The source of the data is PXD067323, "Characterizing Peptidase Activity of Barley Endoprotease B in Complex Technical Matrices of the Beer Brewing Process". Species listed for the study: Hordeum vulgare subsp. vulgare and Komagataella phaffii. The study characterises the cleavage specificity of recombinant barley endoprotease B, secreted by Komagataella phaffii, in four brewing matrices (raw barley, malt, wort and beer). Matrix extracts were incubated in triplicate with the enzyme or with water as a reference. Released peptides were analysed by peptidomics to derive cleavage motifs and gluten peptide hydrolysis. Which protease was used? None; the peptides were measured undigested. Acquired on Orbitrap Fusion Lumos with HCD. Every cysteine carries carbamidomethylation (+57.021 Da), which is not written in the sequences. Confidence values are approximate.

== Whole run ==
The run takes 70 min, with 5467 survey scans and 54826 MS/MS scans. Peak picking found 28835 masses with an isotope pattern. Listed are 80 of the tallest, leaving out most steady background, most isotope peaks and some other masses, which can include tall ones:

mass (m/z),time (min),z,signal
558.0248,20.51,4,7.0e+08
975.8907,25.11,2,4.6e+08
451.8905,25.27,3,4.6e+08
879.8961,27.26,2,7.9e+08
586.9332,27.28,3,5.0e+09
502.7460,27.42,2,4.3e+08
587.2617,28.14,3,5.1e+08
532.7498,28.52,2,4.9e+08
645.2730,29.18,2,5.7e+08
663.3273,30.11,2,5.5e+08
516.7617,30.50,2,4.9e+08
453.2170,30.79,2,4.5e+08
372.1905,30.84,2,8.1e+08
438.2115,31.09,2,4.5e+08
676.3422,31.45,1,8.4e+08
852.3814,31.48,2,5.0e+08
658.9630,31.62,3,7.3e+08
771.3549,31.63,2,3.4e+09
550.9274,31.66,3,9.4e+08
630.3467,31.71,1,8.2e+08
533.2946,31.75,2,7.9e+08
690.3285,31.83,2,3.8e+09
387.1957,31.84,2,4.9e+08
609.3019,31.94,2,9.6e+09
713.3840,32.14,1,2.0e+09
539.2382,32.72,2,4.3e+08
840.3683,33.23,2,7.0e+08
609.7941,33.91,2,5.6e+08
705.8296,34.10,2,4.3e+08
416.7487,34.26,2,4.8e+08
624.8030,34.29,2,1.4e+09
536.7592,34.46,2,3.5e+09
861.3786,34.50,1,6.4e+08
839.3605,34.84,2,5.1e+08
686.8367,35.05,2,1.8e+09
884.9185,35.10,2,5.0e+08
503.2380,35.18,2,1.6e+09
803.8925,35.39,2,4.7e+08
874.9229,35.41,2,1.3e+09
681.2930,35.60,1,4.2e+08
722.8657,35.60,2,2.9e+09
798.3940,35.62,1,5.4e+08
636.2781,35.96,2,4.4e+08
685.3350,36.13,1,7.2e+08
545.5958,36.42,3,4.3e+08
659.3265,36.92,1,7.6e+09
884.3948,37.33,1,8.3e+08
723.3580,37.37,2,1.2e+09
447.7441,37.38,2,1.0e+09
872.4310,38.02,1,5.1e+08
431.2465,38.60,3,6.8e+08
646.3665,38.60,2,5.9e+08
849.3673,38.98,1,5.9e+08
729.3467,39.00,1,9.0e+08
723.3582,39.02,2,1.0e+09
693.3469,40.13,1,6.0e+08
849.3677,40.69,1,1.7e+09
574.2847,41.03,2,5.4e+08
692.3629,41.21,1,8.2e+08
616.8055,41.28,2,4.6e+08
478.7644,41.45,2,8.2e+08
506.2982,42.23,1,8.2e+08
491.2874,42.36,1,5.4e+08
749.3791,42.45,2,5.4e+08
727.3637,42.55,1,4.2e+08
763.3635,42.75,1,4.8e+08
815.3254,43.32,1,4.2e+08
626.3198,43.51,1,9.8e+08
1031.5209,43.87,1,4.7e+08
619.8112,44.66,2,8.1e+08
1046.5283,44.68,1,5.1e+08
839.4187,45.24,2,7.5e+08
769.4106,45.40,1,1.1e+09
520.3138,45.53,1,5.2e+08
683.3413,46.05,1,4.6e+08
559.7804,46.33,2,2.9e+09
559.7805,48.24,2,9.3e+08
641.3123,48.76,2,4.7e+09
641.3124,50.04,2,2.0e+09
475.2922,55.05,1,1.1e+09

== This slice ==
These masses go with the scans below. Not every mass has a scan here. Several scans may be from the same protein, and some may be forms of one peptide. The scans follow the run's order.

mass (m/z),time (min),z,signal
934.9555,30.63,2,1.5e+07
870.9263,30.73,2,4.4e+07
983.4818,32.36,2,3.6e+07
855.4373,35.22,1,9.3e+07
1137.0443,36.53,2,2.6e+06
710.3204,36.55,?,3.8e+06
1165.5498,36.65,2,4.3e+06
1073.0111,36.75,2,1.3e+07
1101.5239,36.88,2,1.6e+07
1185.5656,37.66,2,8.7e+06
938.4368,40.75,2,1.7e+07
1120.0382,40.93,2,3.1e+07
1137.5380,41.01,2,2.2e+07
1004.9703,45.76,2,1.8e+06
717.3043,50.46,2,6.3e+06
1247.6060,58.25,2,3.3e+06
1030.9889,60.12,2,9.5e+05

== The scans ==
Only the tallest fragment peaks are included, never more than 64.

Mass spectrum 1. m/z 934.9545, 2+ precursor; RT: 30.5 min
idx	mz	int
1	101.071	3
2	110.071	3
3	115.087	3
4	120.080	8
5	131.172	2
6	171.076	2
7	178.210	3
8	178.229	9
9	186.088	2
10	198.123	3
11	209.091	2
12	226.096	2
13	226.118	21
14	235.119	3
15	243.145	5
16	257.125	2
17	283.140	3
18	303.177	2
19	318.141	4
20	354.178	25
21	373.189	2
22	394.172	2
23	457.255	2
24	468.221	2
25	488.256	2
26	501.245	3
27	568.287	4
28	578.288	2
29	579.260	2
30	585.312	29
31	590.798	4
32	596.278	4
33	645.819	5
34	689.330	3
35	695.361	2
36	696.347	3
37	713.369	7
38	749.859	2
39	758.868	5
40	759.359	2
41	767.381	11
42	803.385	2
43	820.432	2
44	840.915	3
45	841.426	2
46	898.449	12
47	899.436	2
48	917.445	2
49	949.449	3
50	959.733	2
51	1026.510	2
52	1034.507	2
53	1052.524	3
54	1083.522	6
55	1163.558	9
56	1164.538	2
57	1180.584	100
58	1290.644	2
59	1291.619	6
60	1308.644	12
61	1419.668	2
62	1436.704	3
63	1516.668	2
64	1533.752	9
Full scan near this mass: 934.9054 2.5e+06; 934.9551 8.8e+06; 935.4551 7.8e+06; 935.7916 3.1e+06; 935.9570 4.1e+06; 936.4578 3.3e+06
Candidate: STFPQQPGQGQQPGQRQ
Probability: 99%
Source protein: Predicted protein (F2EA67, Hordeum vulgare)
Peak identities: {"Q immonium": 101.071, "F immonium": 120.080, "b2-H2O": 171.076, "internal GQ": 186.088, "internal PQ-CO": 198.123, "internal PQ": 226.118, "internal QQ": 257.125, "internal QPG": 283.140, "y2": 303.177, "b3-H2O": 318.141, "internal PQQ": 354.178, "internal FPQ": 373.189, "internal PGQGQ": 468.221, "y4": 488.256, "internal FPQQ": 501.245, "y5-NH3": 568.287, "y5": 585.312, "y11++": 590.798, "internal PGQGQQ": 596.278, "b6": 689.330, "y6-NH3": 696.347, "y6": 713.369, "y14-NH3++": 758.868, "y14++": 767.381, "y15++": 840.915, "y7": 841.426, "y8": 898.449, "y9": 1026.510, "y10": 1083.522, "y11-NH3": 1163.558, "y11": 1180.584, "y12-NH3": 1291.619, "y12": 1308.644, "y13-NH3": 1419.668, "y13": 1436.704, "y14": 1533.752}

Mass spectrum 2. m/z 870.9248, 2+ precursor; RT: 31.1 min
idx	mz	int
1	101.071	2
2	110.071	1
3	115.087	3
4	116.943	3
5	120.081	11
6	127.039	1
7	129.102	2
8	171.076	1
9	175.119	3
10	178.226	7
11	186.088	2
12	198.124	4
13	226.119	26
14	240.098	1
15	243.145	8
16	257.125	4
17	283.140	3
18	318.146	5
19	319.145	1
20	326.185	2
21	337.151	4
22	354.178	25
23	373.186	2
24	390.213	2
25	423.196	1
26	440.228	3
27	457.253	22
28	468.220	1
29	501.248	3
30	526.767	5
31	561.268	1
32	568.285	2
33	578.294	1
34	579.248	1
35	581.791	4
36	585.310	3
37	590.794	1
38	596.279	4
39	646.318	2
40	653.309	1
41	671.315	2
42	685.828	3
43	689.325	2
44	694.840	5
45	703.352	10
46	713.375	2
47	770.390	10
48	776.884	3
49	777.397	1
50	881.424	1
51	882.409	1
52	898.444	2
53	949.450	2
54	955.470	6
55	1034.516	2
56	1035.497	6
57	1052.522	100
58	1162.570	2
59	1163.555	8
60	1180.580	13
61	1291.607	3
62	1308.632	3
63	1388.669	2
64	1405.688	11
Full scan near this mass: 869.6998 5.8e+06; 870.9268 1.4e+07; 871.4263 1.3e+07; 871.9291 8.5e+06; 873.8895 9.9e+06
Compared with scan 1, this peptide measures about 128.06 Da lighter. Recurring here: scan 1's b6. Shifted by that mass: that scan's y2 to 175.119 (y1 here), y5 to 457.253 (y4 here), y6 to 585.310 (y5 here), y7 to 713.375 (y6 here), y8 to 770.390 (y7 here).
Candidate: STFPQQPGQGQQPGQR
Probability: 99%
Source protein: Predicted protein (F2EA67, Hordeum vulgare)
Peak identities: {"Q immonium": 101.071, "F immonium": 120.081, "b2-H2O": 171.076, "y1": 175.119, "internal GQ": 186.088, "internal PQ-CO": 198.124, "internal PQ": 226.119, "internal QQ": 257.125, "internal QPG": 283.140, "b3-H2O": 318.146, "internal PQQ": 354.178, "internal FPQ": 373.186, "y4-NH3": 440.228, "y4": 457.253, "internal PGQGQ": 468.220, "internal FPQQ": 501.248, "y10++": 526.767, "b5": 561.268, "y5-NH3": 568.285, "y5": 585.310, "y11++": 590.794, "internal PGQGQQ": 596.279, "b6-H2O": 671.315, "b6": 689.325, "y13-NH3++": 694.840, "y13++": 703.352, "y6": 713.375, "y7": 770.390, "y14++": 776.884, "y8-NH3": 881.424, "y8": 898.444, "y9": 955.470, "y10-NH3": 1035.497, "y10": 1052.522, "y11-NH3": 1163.555, "y11": 1180.580, "y12-NH3": 1291.607, "y12": 1308.632, "y13-NH3": 1388.669, "y13": 1405.688}

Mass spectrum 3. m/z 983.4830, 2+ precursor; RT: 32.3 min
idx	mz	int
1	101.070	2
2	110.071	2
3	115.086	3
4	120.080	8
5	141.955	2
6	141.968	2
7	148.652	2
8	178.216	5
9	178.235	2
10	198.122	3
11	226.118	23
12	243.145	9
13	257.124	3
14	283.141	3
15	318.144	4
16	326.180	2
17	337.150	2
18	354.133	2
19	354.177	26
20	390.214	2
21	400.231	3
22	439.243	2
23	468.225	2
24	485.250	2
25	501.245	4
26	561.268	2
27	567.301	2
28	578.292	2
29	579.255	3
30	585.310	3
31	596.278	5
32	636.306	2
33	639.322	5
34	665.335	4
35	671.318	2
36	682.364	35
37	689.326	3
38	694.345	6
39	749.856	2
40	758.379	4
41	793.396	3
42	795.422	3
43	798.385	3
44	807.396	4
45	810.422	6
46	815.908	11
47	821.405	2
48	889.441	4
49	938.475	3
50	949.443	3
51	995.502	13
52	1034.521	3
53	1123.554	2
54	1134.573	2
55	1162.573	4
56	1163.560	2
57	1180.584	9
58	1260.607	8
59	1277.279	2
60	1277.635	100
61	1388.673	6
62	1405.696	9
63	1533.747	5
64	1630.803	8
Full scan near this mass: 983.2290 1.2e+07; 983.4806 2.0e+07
Against scan 1, this peptide measures about 97.06 Da heavier. Recurring here: that scan's b6. Shifted by that mass: scan 1's y2 to 400.231 (y3 here), y4 to 585.310 (y5 here), y5 to 682.364 (y6 here), y6 to 810.422 (y7 here), y7 to 938.475 (y8 here).
Candidate: STFPQQPGQGQQPGQRQP
Probability: 99%
Source protein: Predicted protein (F2EA67, Hordeum vulgare)
Peak identities: {"Q immonium": 101.070, "F immonium": 120.080, "y2-H2O": 226.118, "internal QQ": 257.124, "internal QPG": 283.141, "b3-H2O": 318.144, "internal PQQ": 354.177, "y3": 400.231, "internal PGQR": 439.243, "internal FPQQ": 501.245, "b5": 561.268, "internal PGQRQ": 567.301, "y5": 585.310, "internal PGQGQQ": 596.278, "y12++": 639.322, "y6-NH3": 665.335, "b6-H2O": 671.318, "y6": 682.364, "b6": 689.326, "y7-NH3": 793.396, "y15-NH3++": 807.396, "y7": 810.422, "y15++": 815.908, "y16++": 889.441, "y8": 938.475, "y9": 995.502, "y10": 1123.554, "y11-NH3": 1163.560, "y11": 1180.584, "y12-NH3": 1260.607, "y12": 1277.635, "y13-NH3": 1388.673, "y13": 1405.696, "y14": 1533.747, "y15": 1630.803}

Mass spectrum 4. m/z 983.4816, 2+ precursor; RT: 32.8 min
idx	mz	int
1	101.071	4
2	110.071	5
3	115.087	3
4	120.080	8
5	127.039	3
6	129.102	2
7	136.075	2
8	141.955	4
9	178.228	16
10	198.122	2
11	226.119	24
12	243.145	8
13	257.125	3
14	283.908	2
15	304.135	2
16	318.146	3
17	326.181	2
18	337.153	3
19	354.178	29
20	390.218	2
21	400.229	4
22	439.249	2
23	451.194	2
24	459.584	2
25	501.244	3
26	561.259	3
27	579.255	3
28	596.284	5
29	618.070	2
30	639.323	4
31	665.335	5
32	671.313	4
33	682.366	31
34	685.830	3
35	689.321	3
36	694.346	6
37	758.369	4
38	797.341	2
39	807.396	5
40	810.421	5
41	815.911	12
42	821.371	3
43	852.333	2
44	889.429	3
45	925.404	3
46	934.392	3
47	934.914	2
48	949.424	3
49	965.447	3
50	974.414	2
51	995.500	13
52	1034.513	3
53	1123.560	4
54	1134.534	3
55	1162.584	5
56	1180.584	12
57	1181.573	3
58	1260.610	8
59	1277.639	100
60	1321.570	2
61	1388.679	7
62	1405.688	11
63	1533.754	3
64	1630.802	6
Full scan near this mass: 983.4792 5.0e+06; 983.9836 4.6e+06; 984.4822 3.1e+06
The same precursor as scan 3. Recurring here: that scan's y11, y12, y12++, y13, y14, y15, y15++ and y16++.
Candidate: STFPQQPGQGQQPGQRQP
Probability: 99%
Source protein: Predicted protein (F2EA67, Hordeum vulgare)
Peak identities: {"Q immonium": 101.071, "F immonium": 120.080, "y2-H2O": 226.119, "internal QQ": 257.125, "b3-H2O": 318.146, "internal PQQ": 354.178, "y3": 400.229, "internal FPQQ": 501.244, "b5": 561.259, "y12++": 639.323, "y6-NH3": 665.335, "b6-H2O": 671.313, "y6": 682.366, "b6": 689.321, "y15-NH3++": 807.396, "y7": 810.421, "y15++": 815.911, "y16++": 889.429, "y9": 995.500, "y10": 1123.560, "y11": 1180.584, "y12-NH3": 1260.610, "y12": 1277.639, "y13-NH3": 1388.679, "y13": 1405.688, "y14": 1533.754, "y15": 1630.802}

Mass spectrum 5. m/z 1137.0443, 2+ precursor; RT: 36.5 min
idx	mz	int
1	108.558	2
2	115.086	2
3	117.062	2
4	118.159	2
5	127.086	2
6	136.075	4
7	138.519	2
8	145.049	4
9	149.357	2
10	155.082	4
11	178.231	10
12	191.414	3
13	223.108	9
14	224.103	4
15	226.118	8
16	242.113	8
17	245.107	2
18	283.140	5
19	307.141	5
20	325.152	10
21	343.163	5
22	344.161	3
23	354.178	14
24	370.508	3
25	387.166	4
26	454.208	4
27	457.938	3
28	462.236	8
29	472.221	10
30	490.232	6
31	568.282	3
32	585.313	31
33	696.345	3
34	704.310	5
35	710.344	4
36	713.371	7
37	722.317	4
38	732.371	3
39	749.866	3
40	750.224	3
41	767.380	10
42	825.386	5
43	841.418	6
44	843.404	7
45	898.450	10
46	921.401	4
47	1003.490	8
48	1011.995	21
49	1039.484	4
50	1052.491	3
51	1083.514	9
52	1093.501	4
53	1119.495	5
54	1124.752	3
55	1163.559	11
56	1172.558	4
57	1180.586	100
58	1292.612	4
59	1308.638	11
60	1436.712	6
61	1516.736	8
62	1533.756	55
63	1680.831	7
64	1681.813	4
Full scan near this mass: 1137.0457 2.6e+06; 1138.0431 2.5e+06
Compared with scan 1, the neutral mass is about 404.18 Da heavier. Shared peaks include scan 1's y6, y7, y8, y11, y12, y13, y14 and y14++. Shifted by that mass: scan 1's b6 to 1093.501 (b10 here).
Candidate: SYPGSTFPQQPGQGQQPGQRQ
Probability: 99%
Source protein: Predicted protein (F2EA67, Hordeum vulgare)
Peak identities: {"internal PG-CO": 127.086, "Y immonium": 136.075, "internal PG": 155.082, "a2": 223.108, "internal PGS-H2O": 224.103, "internal PQ": 226.118, "internal PGS": 242.113, "internal QPG": 283.140, "internal PGST": 343.163, "internal PQQ": 354.178, "b4-H2O": 387.166, "internal PGSTF": 490.232, "y5-NH3": 568.282, "y5": 585.313, "y6-NH3": 696.345, "y13-NH3++": 710.344, "y6": 713.371, "b7-H2O": 722.317, "y14++": 767.380, "y7": 841.418, "y8": 898.450, "y19-NH3++": 1003.490, "y19++": 1011.995, "b10": 1093.501, "y11-NH3": 1163.559, "b11-H2O": 1172.558, "y11": 1180.586, "y12": 1308.638, "y13": 1436.712, "y14-NH3": 1516.736, "y14": 1533.756, "y15": 1680.831}

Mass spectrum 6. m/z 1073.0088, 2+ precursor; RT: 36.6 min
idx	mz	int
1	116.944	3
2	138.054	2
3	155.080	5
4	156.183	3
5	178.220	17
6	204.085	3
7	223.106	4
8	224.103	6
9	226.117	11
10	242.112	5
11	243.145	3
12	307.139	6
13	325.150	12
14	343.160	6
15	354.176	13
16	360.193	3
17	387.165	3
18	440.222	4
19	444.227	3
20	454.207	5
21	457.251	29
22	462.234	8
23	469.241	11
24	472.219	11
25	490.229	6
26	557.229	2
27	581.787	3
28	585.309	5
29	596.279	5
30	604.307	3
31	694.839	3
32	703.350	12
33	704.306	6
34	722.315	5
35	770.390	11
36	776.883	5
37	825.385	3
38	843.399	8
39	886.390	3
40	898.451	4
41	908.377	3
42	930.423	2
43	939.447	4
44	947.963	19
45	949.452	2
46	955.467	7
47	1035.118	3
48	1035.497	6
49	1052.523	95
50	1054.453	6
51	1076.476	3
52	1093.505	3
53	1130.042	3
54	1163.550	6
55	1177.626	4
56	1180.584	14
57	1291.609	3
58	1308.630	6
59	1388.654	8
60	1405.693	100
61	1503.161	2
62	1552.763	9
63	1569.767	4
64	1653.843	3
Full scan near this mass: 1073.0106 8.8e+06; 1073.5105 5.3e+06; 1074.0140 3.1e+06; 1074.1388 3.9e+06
Relative to scan 5, the neutral mass is about 128.07 Da lighter. Recurring here: scan 5's b10. Shifted by that mass: that scan's y5 to 457.251 (y4 here), y6 to 585.309 (y5 here), y8 to 770.390 (y7 here), y11 to 1052.523 (y10 here), y12 to 1180.584 (y11 here).
Candidate: SYPGSTFPQQPGQGQQPGQR
Probability: 99%
Source protein: Predicted protein (F2EA67, Hordeum vulgare)
Peak identities: {"internal PG": 155.080, "a2": 223.106, "internal PGS-H2O": 224.103, "internal PQ": 226.117, "internal PGS": 242.112, "internal PGST": 343.160, "internal PQQ": 354.176, "b4-H2O": 387.165, "y4-NH3": 440.222, "y4": 457.251, "internal PGSTF": 490.229, "y5": 585.309, "internal PGQGQQ": 596.279, "y13-NH3++": 694.839, "y13++": 703.350, "b7-H2O": 722.315, "y7": 770.390, "y14++": 776.883, "y8": 898.451, "y18-NH3++": 939.447, "y18++": 947.963, "y9": 955.467, "y10-NH3": 1035.497, "y10": 1052.523, "b10-NH3": 1076.476, "b10": 1093.505, "y11-NH3": 1163.550, "y11": 1180.584, "y12-NH3": 1291.609, "y12": 1308.630, "y13-NH3": 1388.654, "y13": 1405.693, "y14": 1552.763}

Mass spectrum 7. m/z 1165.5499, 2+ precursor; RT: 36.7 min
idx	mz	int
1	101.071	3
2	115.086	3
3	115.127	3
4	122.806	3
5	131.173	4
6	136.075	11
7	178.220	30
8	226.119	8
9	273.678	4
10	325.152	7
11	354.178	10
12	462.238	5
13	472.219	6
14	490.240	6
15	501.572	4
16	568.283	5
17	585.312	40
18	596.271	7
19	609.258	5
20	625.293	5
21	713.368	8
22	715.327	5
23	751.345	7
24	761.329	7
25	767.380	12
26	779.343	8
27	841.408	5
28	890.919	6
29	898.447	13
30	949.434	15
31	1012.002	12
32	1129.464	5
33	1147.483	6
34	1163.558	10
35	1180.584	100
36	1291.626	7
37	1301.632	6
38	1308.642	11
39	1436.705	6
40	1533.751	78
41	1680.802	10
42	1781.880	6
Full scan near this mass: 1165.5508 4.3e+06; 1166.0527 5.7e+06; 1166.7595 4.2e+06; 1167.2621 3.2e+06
Compared with scan 5, this peptide measures about 57.01 Da heavier. The peaks in common include that scan's y8, y11, y12, y13, y14, y14++, y15 and y19++.
Candidate: GSYPGSTFPQQPGQGQQPGQRQ
Probability: 90%
Source protein: Predicted protein (F2EA67, Hordeum vulgare)
Peak identities: {"Q immonium": 101.071, "Y immonium": 136.075, "internal PQ": 226.119, "internal PQQ": 354.178, "y5-NH3": 568.283, "y5": 585.312, "y6": 713.368, "y14++": 767.380, "b8-H2O": 779.343, "y8": 898.447, "y19++": 1012.002, "y11-NH3": 1163.558, "y11": 1180.584, "y12-NH3": 1291.626, "y12": 1308.642, "y13": 1436.705, "y14": 1533.751, "y15": 1680.802, "y16": 1781.880}

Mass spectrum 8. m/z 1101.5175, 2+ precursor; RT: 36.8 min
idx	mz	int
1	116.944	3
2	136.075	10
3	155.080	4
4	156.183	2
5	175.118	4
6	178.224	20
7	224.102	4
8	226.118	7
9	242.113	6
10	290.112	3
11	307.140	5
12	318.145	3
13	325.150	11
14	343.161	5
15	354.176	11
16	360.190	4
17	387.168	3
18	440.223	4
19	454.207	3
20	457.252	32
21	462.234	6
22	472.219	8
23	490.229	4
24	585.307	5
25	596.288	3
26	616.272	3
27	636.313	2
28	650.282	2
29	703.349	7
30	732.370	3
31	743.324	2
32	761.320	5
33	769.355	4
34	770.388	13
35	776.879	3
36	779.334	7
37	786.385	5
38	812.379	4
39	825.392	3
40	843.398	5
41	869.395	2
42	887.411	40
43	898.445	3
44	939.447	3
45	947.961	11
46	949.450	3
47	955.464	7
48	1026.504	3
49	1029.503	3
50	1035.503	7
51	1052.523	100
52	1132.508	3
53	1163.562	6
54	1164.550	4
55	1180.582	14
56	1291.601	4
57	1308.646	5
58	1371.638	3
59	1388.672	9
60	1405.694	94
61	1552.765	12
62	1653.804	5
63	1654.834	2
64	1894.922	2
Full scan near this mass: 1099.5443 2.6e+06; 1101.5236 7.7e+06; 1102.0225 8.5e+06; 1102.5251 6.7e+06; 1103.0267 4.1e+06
Relative to scan 6, the neutral mass is about 57.02 Da heavier. Recurring here: that scan's y10, y11, y12, y13, y13++, y14, y14++ and y18++.
Candidate: GSYPGSTFPQQPGQGQQPGQR
Probability: 99%
Source protein: Predicted protein (F2EA67, Hordeum vulgare)
Peak identities: {"Y immonium": 136.075, "internal PG": 155.080, "y1": 175.118, "internal PGS-H2O": 224.102, "internal PQ": 226.118, "internal PGS": 242.113, "b3-H2O": 290.112, "internal YPG": 318.145, "internal PGST": 343.161, "internal PQQ": 354.176, "b4-H2O": 387.168, "y4-NH3": 440.223, "y4": 457.252, "internal PGSTF": 490.229, "y5": 585.307, "internal PQQPGQ": 636.313, "b7": 650.282, "y13++": 703.349, "y7": 770.388, "y14++": 776.879, "b8-H2O": 779.334, "y8": 898.445, "y18-NH3++": 939.447, "y18++": 947.961, "y9": 955.464, "y19++": 1029.503, "y10-NH3": 1035.503, "y10": 1052.523, "b11-H2O": 1132.508, "y11-NH3": 1163.562, "y11": 1180.582, "y12-NH3": 1291.601, "y12": 1308.646, "y13-NH3": 1388.672, "y13": 1405.694, "y14": 1552.765, "y15": 1653.804, "y18": 1894.922}

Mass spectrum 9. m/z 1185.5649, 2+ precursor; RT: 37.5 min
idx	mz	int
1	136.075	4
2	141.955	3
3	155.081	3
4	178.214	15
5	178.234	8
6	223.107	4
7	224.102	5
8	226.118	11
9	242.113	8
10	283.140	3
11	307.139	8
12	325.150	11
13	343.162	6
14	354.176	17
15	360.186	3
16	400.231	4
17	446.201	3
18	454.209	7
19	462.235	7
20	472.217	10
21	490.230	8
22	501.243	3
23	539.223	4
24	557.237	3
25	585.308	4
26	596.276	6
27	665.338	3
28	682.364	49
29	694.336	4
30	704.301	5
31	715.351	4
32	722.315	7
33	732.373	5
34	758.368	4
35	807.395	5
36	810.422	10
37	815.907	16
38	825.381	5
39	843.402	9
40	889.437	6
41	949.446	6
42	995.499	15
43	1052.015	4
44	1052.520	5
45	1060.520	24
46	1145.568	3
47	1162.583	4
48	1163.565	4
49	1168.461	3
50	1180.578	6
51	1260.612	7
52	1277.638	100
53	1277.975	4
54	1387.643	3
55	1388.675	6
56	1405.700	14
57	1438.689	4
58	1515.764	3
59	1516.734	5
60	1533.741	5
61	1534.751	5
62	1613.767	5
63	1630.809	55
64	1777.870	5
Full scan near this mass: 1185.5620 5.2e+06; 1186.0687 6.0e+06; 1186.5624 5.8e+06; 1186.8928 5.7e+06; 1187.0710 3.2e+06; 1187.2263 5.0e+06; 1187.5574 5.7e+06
Compared with scan 5, this peptide measures about 97.04 Da heavier. Moved by the same mass: that scan's y5 to 682.364 (y6 here), y6 to 810.422 (y7 here), y8 to 995.499 (y9 here), y11 to 1277.638 (y12 here), y12 to 1405.700 (y13 here).
Candidate: SYPGSTFPQQPGQGQQPGQRQP
Probability: 99%
Source protein: Predicted protein (F2EA67, Hordeum vulgare)
Peak identities: {"Y immonium": 136.075, "internal PG": 155.081, "a2": 223.107, "internal PGS-H2O": 224.102, "y2-H2O": 226.118, "internal PGS": 242.113, "internal QPG": 283.140, "internal PGST": 343.162, "internal PQQ": 354.176, "y3": 400.231, "internal PGSTF": 490.230, "internal FPQQ": 501.243, "y5": 585.308, "internal PGQGQQ": 596.276, "y6-NH3": 665.338, "y6": 682.364, "b7-H2O": 722.315, "y15-NH3++": 807.395, "y7": 810.422, "y15++": 815.907, "y16++": 889.437, "y9": 995.499, "y20-NH3++": 1052.015, "y20-NH3++ iso1": 1052.520, "y20++": 1060.520, "y11-NH3": 1163.565, "y11": 1180.578, "y12-NH3": 1260.612, "y12": 1277.638, "y13-NH3": 1388.675, "y13": 1405.700, "y14-NH3": 1516.734, "y14": 1533.741, "y14 iso1": 1534.751, "y15-NH3": 1613.767, "y15": 1630.809, "y16": 1777.870}

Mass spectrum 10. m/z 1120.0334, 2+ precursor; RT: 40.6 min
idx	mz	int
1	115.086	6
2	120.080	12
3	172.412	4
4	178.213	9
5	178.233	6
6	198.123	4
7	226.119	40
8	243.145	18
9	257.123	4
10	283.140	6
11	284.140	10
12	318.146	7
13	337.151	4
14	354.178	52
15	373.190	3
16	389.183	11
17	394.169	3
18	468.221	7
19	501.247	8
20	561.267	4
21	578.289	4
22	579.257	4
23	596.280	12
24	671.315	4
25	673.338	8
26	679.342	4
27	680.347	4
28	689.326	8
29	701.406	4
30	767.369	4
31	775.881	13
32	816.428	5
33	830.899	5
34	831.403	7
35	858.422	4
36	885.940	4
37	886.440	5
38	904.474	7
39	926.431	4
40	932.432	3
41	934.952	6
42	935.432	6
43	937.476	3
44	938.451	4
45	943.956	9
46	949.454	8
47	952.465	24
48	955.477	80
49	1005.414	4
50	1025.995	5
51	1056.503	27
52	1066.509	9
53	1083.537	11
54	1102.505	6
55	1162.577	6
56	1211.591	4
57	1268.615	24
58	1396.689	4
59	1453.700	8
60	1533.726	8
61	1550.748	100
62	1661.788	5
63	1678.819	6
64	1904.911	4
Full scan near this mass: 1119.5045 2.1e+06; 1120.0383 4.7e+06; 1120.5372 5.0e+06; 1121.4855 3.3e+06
Against scan 3, this peptide measures about 273.10 Da heavier. Recurring here: scan 3's b5 and b6. Shifted by that mass: that scan's y3 to 673.338 (y5 here), y5 to 858.422 (y7 here), y6 to 955.477 (y8 here), y7 to 1083.537 (y9 here), y8 to 1211.591 (y10 here).
Candidate: STFPQQPGQGQQPGQRQPWS
Probability: 99%
Source protein: Predicted protein (F2EA67, Hordeum vulgare)
Peak identities: {"F immonium": 120.080, "internal PQ-CO": 198.123, "internal PQ": 226.119, "internal QQ": 257.123, "internal QPG": 283.140, "internal PW": 284.140, "b3-H2O": 318.146, "internal PQQ": 354.178, "internal FPQ": 373.190, "y3": 389.183, "internal PGQGQ": 468.221, "internal FPQQ": 501.247, "b5": 561.267, "internal PGQGQQ": 596.280, "b6-H2O": 671.315, "y5": 673.338, "b6": 689.326, "y14-NH3++": 767.369, "y14++": 775.881, "y15-H2O++": 830.899, "y15-NH3++": 831.403, "y7": 858.422, "y8-NH3": 938.451, "y17-NH3++": 943.956, "y17++": 952.465, "y8": 955.477, "y18++": 1025.995, "y9-NH3": 1066.509, "y9": 1083.537, "y10": 1211.591, "y11": 1268.615, "y13": 1453.700, "y14-NH3": 1533.726, "y14": 1550.748, "y15-NH3": 1661.788, "y15": 1678.819}

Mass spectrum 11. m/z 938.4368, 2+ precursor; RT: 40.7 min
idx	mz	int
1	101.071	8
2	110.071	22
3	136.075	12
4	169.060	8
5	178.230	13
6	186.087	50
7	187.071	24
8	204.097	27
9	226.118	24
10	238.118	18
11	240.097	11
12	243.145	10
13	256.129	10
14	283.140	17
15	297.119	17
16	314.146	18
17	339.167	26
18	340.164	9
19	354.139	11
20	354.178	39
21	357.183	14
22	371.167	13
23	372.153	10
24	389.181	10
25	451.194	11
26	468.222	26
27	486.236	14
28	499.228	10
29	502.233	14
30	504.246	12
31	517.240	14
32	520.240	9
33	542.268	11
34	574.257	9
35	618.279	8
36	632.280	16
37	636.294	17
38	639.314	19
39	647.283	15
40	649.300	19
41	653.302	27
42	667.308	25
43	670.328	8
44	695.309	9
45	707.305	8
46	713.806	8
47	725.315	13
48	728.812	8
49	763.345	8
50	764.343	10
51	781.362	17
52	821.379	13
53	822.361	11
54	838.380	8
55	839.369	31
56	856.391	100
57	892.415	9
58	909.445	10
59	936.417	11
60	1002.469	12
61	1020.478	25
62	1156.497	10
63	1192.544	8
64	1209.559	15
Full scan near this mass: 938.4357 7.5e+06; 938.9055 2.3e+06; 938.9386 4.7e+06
Candidate: YPSATFPQQPGQGQGQQG
Probability: 90%
Source protein: Predicted protein (F2EA67, Hordeum vulgare)
Peak identities: {"Q immonium": 101.071, "Y immonium": 136.075, "y2-H2O": 186.087, "y2-NH3": 187.071, "y2": 204.097, "internal PSA-H2O": 238.118, "internal PSA": 256.129, "internal QPG": 283.140, "y3-H2O": 314.146, "internal PGQG": 340.164, "internal PQQ": 354.178, "y4-H2O": 371.167, "y4-NH3": 372.153, "y4": 389.181, "internal PGQGQ": 468.222, "b5-H2O": 502.233, "internal PSATF": 504.246, "y5": 517.240, "b5": 520.240, "y6": 574.257, "a6": 639.314, "b6-H2O": 649.300, "b6": 667.308, "y9-NH3": 839.369, "y9": 856.391, "b8": 892.415, "b9-H2O": 1002.469, "b9": 1020.478, "y12-NH3": 1192.544, "y12": 1209.559}

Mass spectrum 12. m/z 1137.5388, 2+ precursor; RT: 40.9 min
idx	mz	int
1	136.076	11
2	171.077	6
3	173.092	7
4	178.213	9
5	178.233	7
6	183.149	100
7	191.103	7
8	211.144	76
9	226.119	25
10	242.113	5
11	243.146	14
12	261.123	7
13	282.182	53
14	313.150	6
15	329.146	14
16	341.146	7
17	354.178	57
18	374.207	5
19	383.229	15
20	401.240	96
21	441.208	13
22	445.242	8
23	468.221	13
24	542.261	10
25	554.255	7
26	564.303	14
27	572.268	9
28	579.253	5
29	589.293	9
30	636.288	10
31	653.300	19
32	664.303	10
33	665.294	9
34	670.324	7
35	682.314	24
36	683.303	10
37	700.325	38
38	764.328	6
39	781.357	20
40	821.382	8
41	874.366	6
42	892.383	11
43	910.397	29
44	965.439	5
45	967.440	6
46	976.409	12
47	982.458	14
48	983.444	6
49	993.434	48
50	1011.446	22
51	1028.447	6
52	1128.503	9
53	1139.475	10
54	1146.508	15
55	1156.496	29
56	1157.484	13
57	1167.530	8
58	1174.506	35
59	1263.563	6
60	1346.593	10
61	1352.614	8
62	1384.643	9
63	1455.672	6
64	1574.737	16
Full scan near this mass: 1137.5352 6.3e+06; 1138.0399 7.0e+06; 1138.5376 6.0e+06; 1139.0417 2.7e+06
Candidate: SATSPQQPGQGQGQQETYPIAT
Probability: 90%
Source protein: Predicted protein (F2EA67, Hordeum vulgare)
Peak identities: {"Y immonium": 136.076, "y2-H2O": 173.092, "y2": 191.103, "b3-H2O": 242.113, "internal PIA": 282.182, "internal SPQ": 313.150, "b4-H2O": 329.146, "internal PQQ": 354.178, "internal YPI": 374.207, "y4-H2O": 383.229, "y4": 401.240, "internal SPQQ": 441.208, "internal YPIA": 445.242, "internal PGQGQ": 468.221, "b6-H2O": 554.255, "y5": 564.303, "b6": 572.268, "b7-H2O": 682.314, "b7-NH3": 683.303, "b7": 700.325, "b10-NH3": 965.439, "b10": 982.458, "b12": 1167.530, "b14": 1352.614, "y15": 1574.737}

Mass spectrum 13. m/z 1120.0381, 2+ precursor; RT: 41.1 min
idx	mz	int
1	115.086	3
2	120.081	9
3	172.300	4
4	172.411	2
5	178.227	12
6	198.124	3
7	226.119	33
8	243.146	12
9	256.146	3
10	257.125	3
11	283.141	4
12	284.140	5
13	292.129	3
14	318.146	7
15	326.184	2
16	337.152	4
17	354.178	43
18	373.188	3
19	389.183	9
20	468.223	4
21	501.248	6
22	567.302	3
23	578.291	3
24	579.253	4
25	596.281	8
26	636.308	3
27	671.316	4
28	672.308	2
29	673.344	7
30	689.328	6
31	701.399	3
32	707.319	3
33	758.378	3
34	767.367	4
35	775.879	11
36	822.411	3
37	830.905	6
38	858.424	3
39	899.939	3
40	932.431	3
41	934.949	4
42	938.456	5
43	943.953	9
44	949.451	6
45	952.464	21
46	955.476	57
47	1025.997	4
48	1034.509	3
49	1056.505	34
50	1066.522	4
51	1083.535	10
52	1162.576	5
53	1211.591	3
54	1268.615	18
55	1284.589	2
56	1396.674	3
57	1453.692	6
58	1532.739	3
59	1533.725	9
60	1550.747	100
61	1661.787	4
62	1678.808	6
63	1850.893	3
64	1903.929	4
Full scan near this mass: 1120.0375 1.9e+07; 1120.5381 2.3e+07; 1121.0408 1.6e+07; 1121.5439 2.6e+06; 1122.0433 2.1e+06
Same precursor as scan 10. Shared peaks include scan 10's y10, y11, y13, y14, y14++, y15, y17++ and y18++.
Candidate: STFPQQPGQGQQPGQRQPWS
Probability: 99%
Source protein: Predicted protein (F2EA67, Hordeum vulgare)
Peak identities: {"F immonium": 120.081, "internal PQ-CO": 198.124, "internal PQ": 226.119, "internal PW-CO": 256.146, "internal QQ": 257.125, "internal QPG": 283.141, "internal PW": 284.140, "y2": 292.129, "b3-H2O": 318.146, "internal PQQ": 354.178, "internal FPQ": 373.188, "y3": 389.183, "internal PGQGQ": 468.223, "internal FPQQ": 501.248, "internal PGQRQ": 567.302, "internal PGQGQQ": 596.281, "internal PQQPGQ": 636.308, "b6-H2O": 671.316, "y5": 673.344, "b6": 689.328, "y14-NH3++": 767.367, "y14++": 775.879, "y15-H2O++": 830.905, "y7": 858.424, "y8-NH3": 938.456, "y17-NH3++": 943.953, "y17++": 952.464, "y8": 955.476, "y18++": 1025.997, "y9": 1083.535, "y10": 1211.591, "y11": 1268.615, "b12": 1284.589, "y12": 1396.674, "y13": 1453.692, "y14-H2O": 1532.739, "y14-NH3": 1533.725, "y14": 1550.747, "y15-NH3": 1661.787, "y15": 1678.808, "b17": 1850.893, "y17": 1903.929}

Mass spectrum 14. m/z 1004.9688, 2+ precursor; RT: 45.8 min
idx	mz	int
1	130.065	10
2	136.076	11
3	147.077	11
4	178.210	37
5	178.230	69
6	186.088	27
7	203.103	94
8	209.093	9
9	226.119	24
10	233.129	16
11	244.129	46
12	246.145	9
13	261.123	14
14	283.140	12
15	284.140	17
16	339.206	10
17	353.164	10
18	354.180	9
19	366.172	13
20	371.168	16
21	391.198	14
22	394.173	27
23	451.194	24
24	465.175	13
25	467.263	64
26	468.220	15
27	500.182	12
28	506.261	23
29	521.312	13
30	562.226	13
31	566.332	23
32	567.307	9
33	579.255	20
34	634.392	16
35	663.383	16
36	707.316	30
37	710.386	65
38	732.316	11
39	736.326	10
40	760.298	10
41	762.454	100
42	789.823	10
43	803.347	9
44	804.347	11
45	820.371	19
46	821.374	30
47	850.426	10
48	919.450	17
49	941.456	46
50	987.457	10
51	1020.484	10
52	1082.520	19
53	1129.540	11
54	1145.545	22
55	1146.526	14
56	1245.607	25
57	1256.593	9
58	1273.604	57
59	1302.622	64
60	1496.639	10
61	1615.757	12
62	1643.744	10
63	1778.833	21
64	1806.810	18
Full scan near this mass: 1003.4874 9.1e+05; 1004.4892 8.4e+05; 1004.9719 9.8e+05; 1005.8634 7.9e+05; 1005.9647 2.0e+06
Candidate: (pyro)-QPGQGQQPGQRQPWSYPS
Probability: 99%
Source protein: Predicted protein (F2EA67, Hordeum vulgare)
Peak identities: {"Y immonium": 136.076, "y2": 203.103, "b2": 209.093, "internal PGQ": 283.140, "y3": 366.172, "internal PWS": 371.168, "b4": 394.173, "b5": 451.194, "internal PGQGQ": 468.220, "b6-NH3": 562.226, "b6": 579.255, "b7": 707.316, "y6": 736.326, "y8": 1020.484, "b11": 1145.545, "a12": 1245.607, "b12-NH3": 1256.593, "b12": 1273.604, "y11": 1302.622, "y14": 1615.757, "b15": 1643.744, "a16": 1778.833, "b16": 1806.810}

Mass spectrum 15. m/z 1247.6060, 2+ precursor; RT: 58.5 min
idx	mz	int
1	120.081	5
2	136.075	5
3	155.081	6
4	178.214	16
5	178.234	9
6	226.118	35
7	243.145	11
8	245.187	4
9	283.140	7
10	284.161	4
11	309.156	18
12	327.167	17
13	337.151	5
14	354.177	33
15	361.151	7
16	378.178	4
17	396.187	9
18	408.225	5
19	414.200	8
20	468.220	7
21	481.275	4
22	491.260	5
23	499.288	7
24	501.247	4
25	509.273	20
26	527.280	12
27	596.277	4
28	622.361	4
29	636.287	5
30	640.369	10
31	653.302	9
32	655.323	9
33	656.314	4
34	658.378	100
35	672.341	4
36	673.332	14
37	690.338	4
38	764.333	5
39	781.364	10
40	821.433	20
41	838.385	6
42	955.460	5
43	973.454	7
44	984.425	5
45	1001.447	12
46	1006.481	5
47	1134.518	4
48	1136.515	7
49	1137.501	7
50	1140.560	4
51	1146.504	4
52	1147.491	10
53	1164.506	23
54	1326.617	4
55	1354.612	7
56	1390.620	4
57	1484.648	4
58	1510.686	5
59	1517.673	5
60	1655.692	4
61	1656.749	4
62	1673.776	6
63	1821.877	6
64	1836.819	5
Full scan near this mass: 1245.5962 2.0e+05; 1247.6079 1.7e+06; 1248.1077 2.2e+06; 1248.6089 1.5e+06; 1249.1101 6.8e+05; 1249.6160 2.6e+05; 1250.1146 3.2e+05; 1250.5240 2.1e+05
Candidate: ATFPQQPGQGQGQQGYYPGATSLL
Probability: 90%
Source protein: Predicted protein (F2EA67, Hordeum vulgare)
Peak identities: {"F immonium": 120.081, "Y immonium": 136.075, "b2-H2O": 155.081, "internal PGA": 226.118, "y2": 245.187, "internal QPG": 283.140, "internal PGAT": 327.167, "internal PQQ": 354.177, "internal PGATS": 414.200, "internal PGQGQ": 468.220, "internal FPQQ": 501.247, "internal PGATSL": 527.280, "y7-H2O": 640.369, "b6-H2O": 655.323, "b6-NH3": 656.314, "y7": 658.378, "b6": 673.332, "y8": 821.433, "b9": 955.460, "b11": 1140.560, "b15": 1510.686, "b16-NH3": 1656.749, "b16": 1673.776, "y18": 1821.877, "b17": 1836.819}

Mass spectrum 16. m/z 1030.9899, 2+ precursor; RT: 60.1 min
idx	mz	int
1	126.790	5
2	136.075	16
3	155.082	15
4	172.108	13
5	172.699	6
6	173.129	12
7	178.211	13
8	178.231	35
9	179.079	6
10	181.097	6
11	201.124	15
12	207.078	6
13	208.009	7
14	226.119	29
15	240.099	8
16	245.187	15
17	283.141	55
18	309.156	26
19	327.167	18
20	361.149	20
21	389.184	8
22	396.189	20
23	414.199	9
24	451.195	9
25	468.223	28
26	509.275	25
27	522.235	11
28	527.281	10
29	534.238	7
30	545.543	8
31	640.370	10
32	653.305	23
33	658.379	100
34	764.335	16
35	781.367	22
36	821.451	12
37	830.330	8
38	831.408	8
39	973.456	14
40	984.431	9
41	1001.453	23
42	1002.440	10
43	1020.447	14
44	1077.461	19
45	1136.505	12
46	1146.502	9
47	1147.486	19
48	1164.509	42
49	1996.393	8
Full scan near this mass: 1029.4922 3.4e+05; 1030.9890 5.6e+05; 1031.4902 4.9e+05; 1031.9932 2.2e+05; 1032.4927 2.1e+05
Compared with scan 15, the neutral mass is about 433.23 Da lighter. The peaks in common include scan 15's y2, y7 and y8. Shifted by that mass: that scan's b6 to 240.099 (b2 here), b9 to 522.235 (b5 here), b15 to 1077.461 (b11 here).
Candidate: (pyro)-QQPGQGQGQQGYYPGATSLL
Probability: 90%
Source protein: Predicted protein (F2EA67, Hordeum vulgare)
Peak identities: {"Y immonium": 136.075, "internal PGA": 226.119, "b2": 240.099, "y2": 245.187, "internal QPG": 283.141, "a3": 309.156, "internal PGAT": 327.167, "internal YPGA": 389.184, "internal PGATS": 414.199, "internal PGQGQ": 468.223, "b5": 522.235, "internal PGATSL": 527.281, "y7-H2O": 640.370, "y7": 658.379, "b8": 764.335, "y8": 821.451, "b10-H2O": 1002.440, "b10": 1020.447, "b11": 1077.461}

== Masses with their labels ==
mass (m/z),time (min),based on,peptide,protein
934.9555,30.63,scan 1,STFPQQPGQGQQPGQRQ,Predicted protein (F2EA67)
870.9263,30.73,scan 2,STFPQQPGQGQQPGQR,Predicted protein (F2EA67)
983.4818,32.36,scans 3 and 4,STFPQQPGQGQQPGQRQP,Predicted protein (F2EA67)
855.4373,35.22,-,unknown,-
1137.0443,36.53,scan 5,SYPGSTFPQQPGQGQQPGQRQ,Predicted protein (F2EA67)
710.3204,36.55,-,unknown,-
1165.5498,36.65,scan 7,GSYPGSTFPQQPGQGQQPGQRQ,Predicted protein (F2EA67)
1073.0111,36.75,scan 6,SYPGSTFPQQPGQGQQPGQR,Predicted protein (F2EA67)
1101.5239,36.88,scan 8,GSYPGSTFPQQPGQGQQPGQR,Predicted protein (F2EA67)
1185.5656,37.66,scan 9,SYPGSTFPQQPGQGQQPGQRQP,Predicted protein (F2EA67)
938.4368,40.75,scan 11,YPSATFPQQPGQGQGQQG,Predicted protein (F2EA67)
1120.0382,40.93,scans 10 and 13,STFPQQPGQGQQPGQRQPWS,Predicted protein (F2EA67)
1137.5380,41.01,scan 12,SATSPQQPGQGQGQQETYPIAT,Predicted protein (F2EA67)
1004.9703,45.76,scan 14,(pyro)-QPGQGQQPGQRQPWSYPS,Predicted protein (F2EA67)
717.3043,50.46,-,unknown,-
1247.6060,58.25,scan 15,ATFPQQPGQGQGQQGYYPGATSLL,Predicted protein (F2EA67)
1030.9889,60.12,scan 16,(pyro)-QQPGQGQGQQGYYPGATSLL,Predicted protein (F2EA67)

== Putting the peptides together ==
- Scans 1, 2, 3, 4, 5, 6, 7, 8, 9, 10, 11, 12, 13, 14, 15 and 16: 14 peptides of Predicted protein (F2EA67, Hordeum vulgare). These scans cover residues 166-217 and 229-250 of its 747 residues.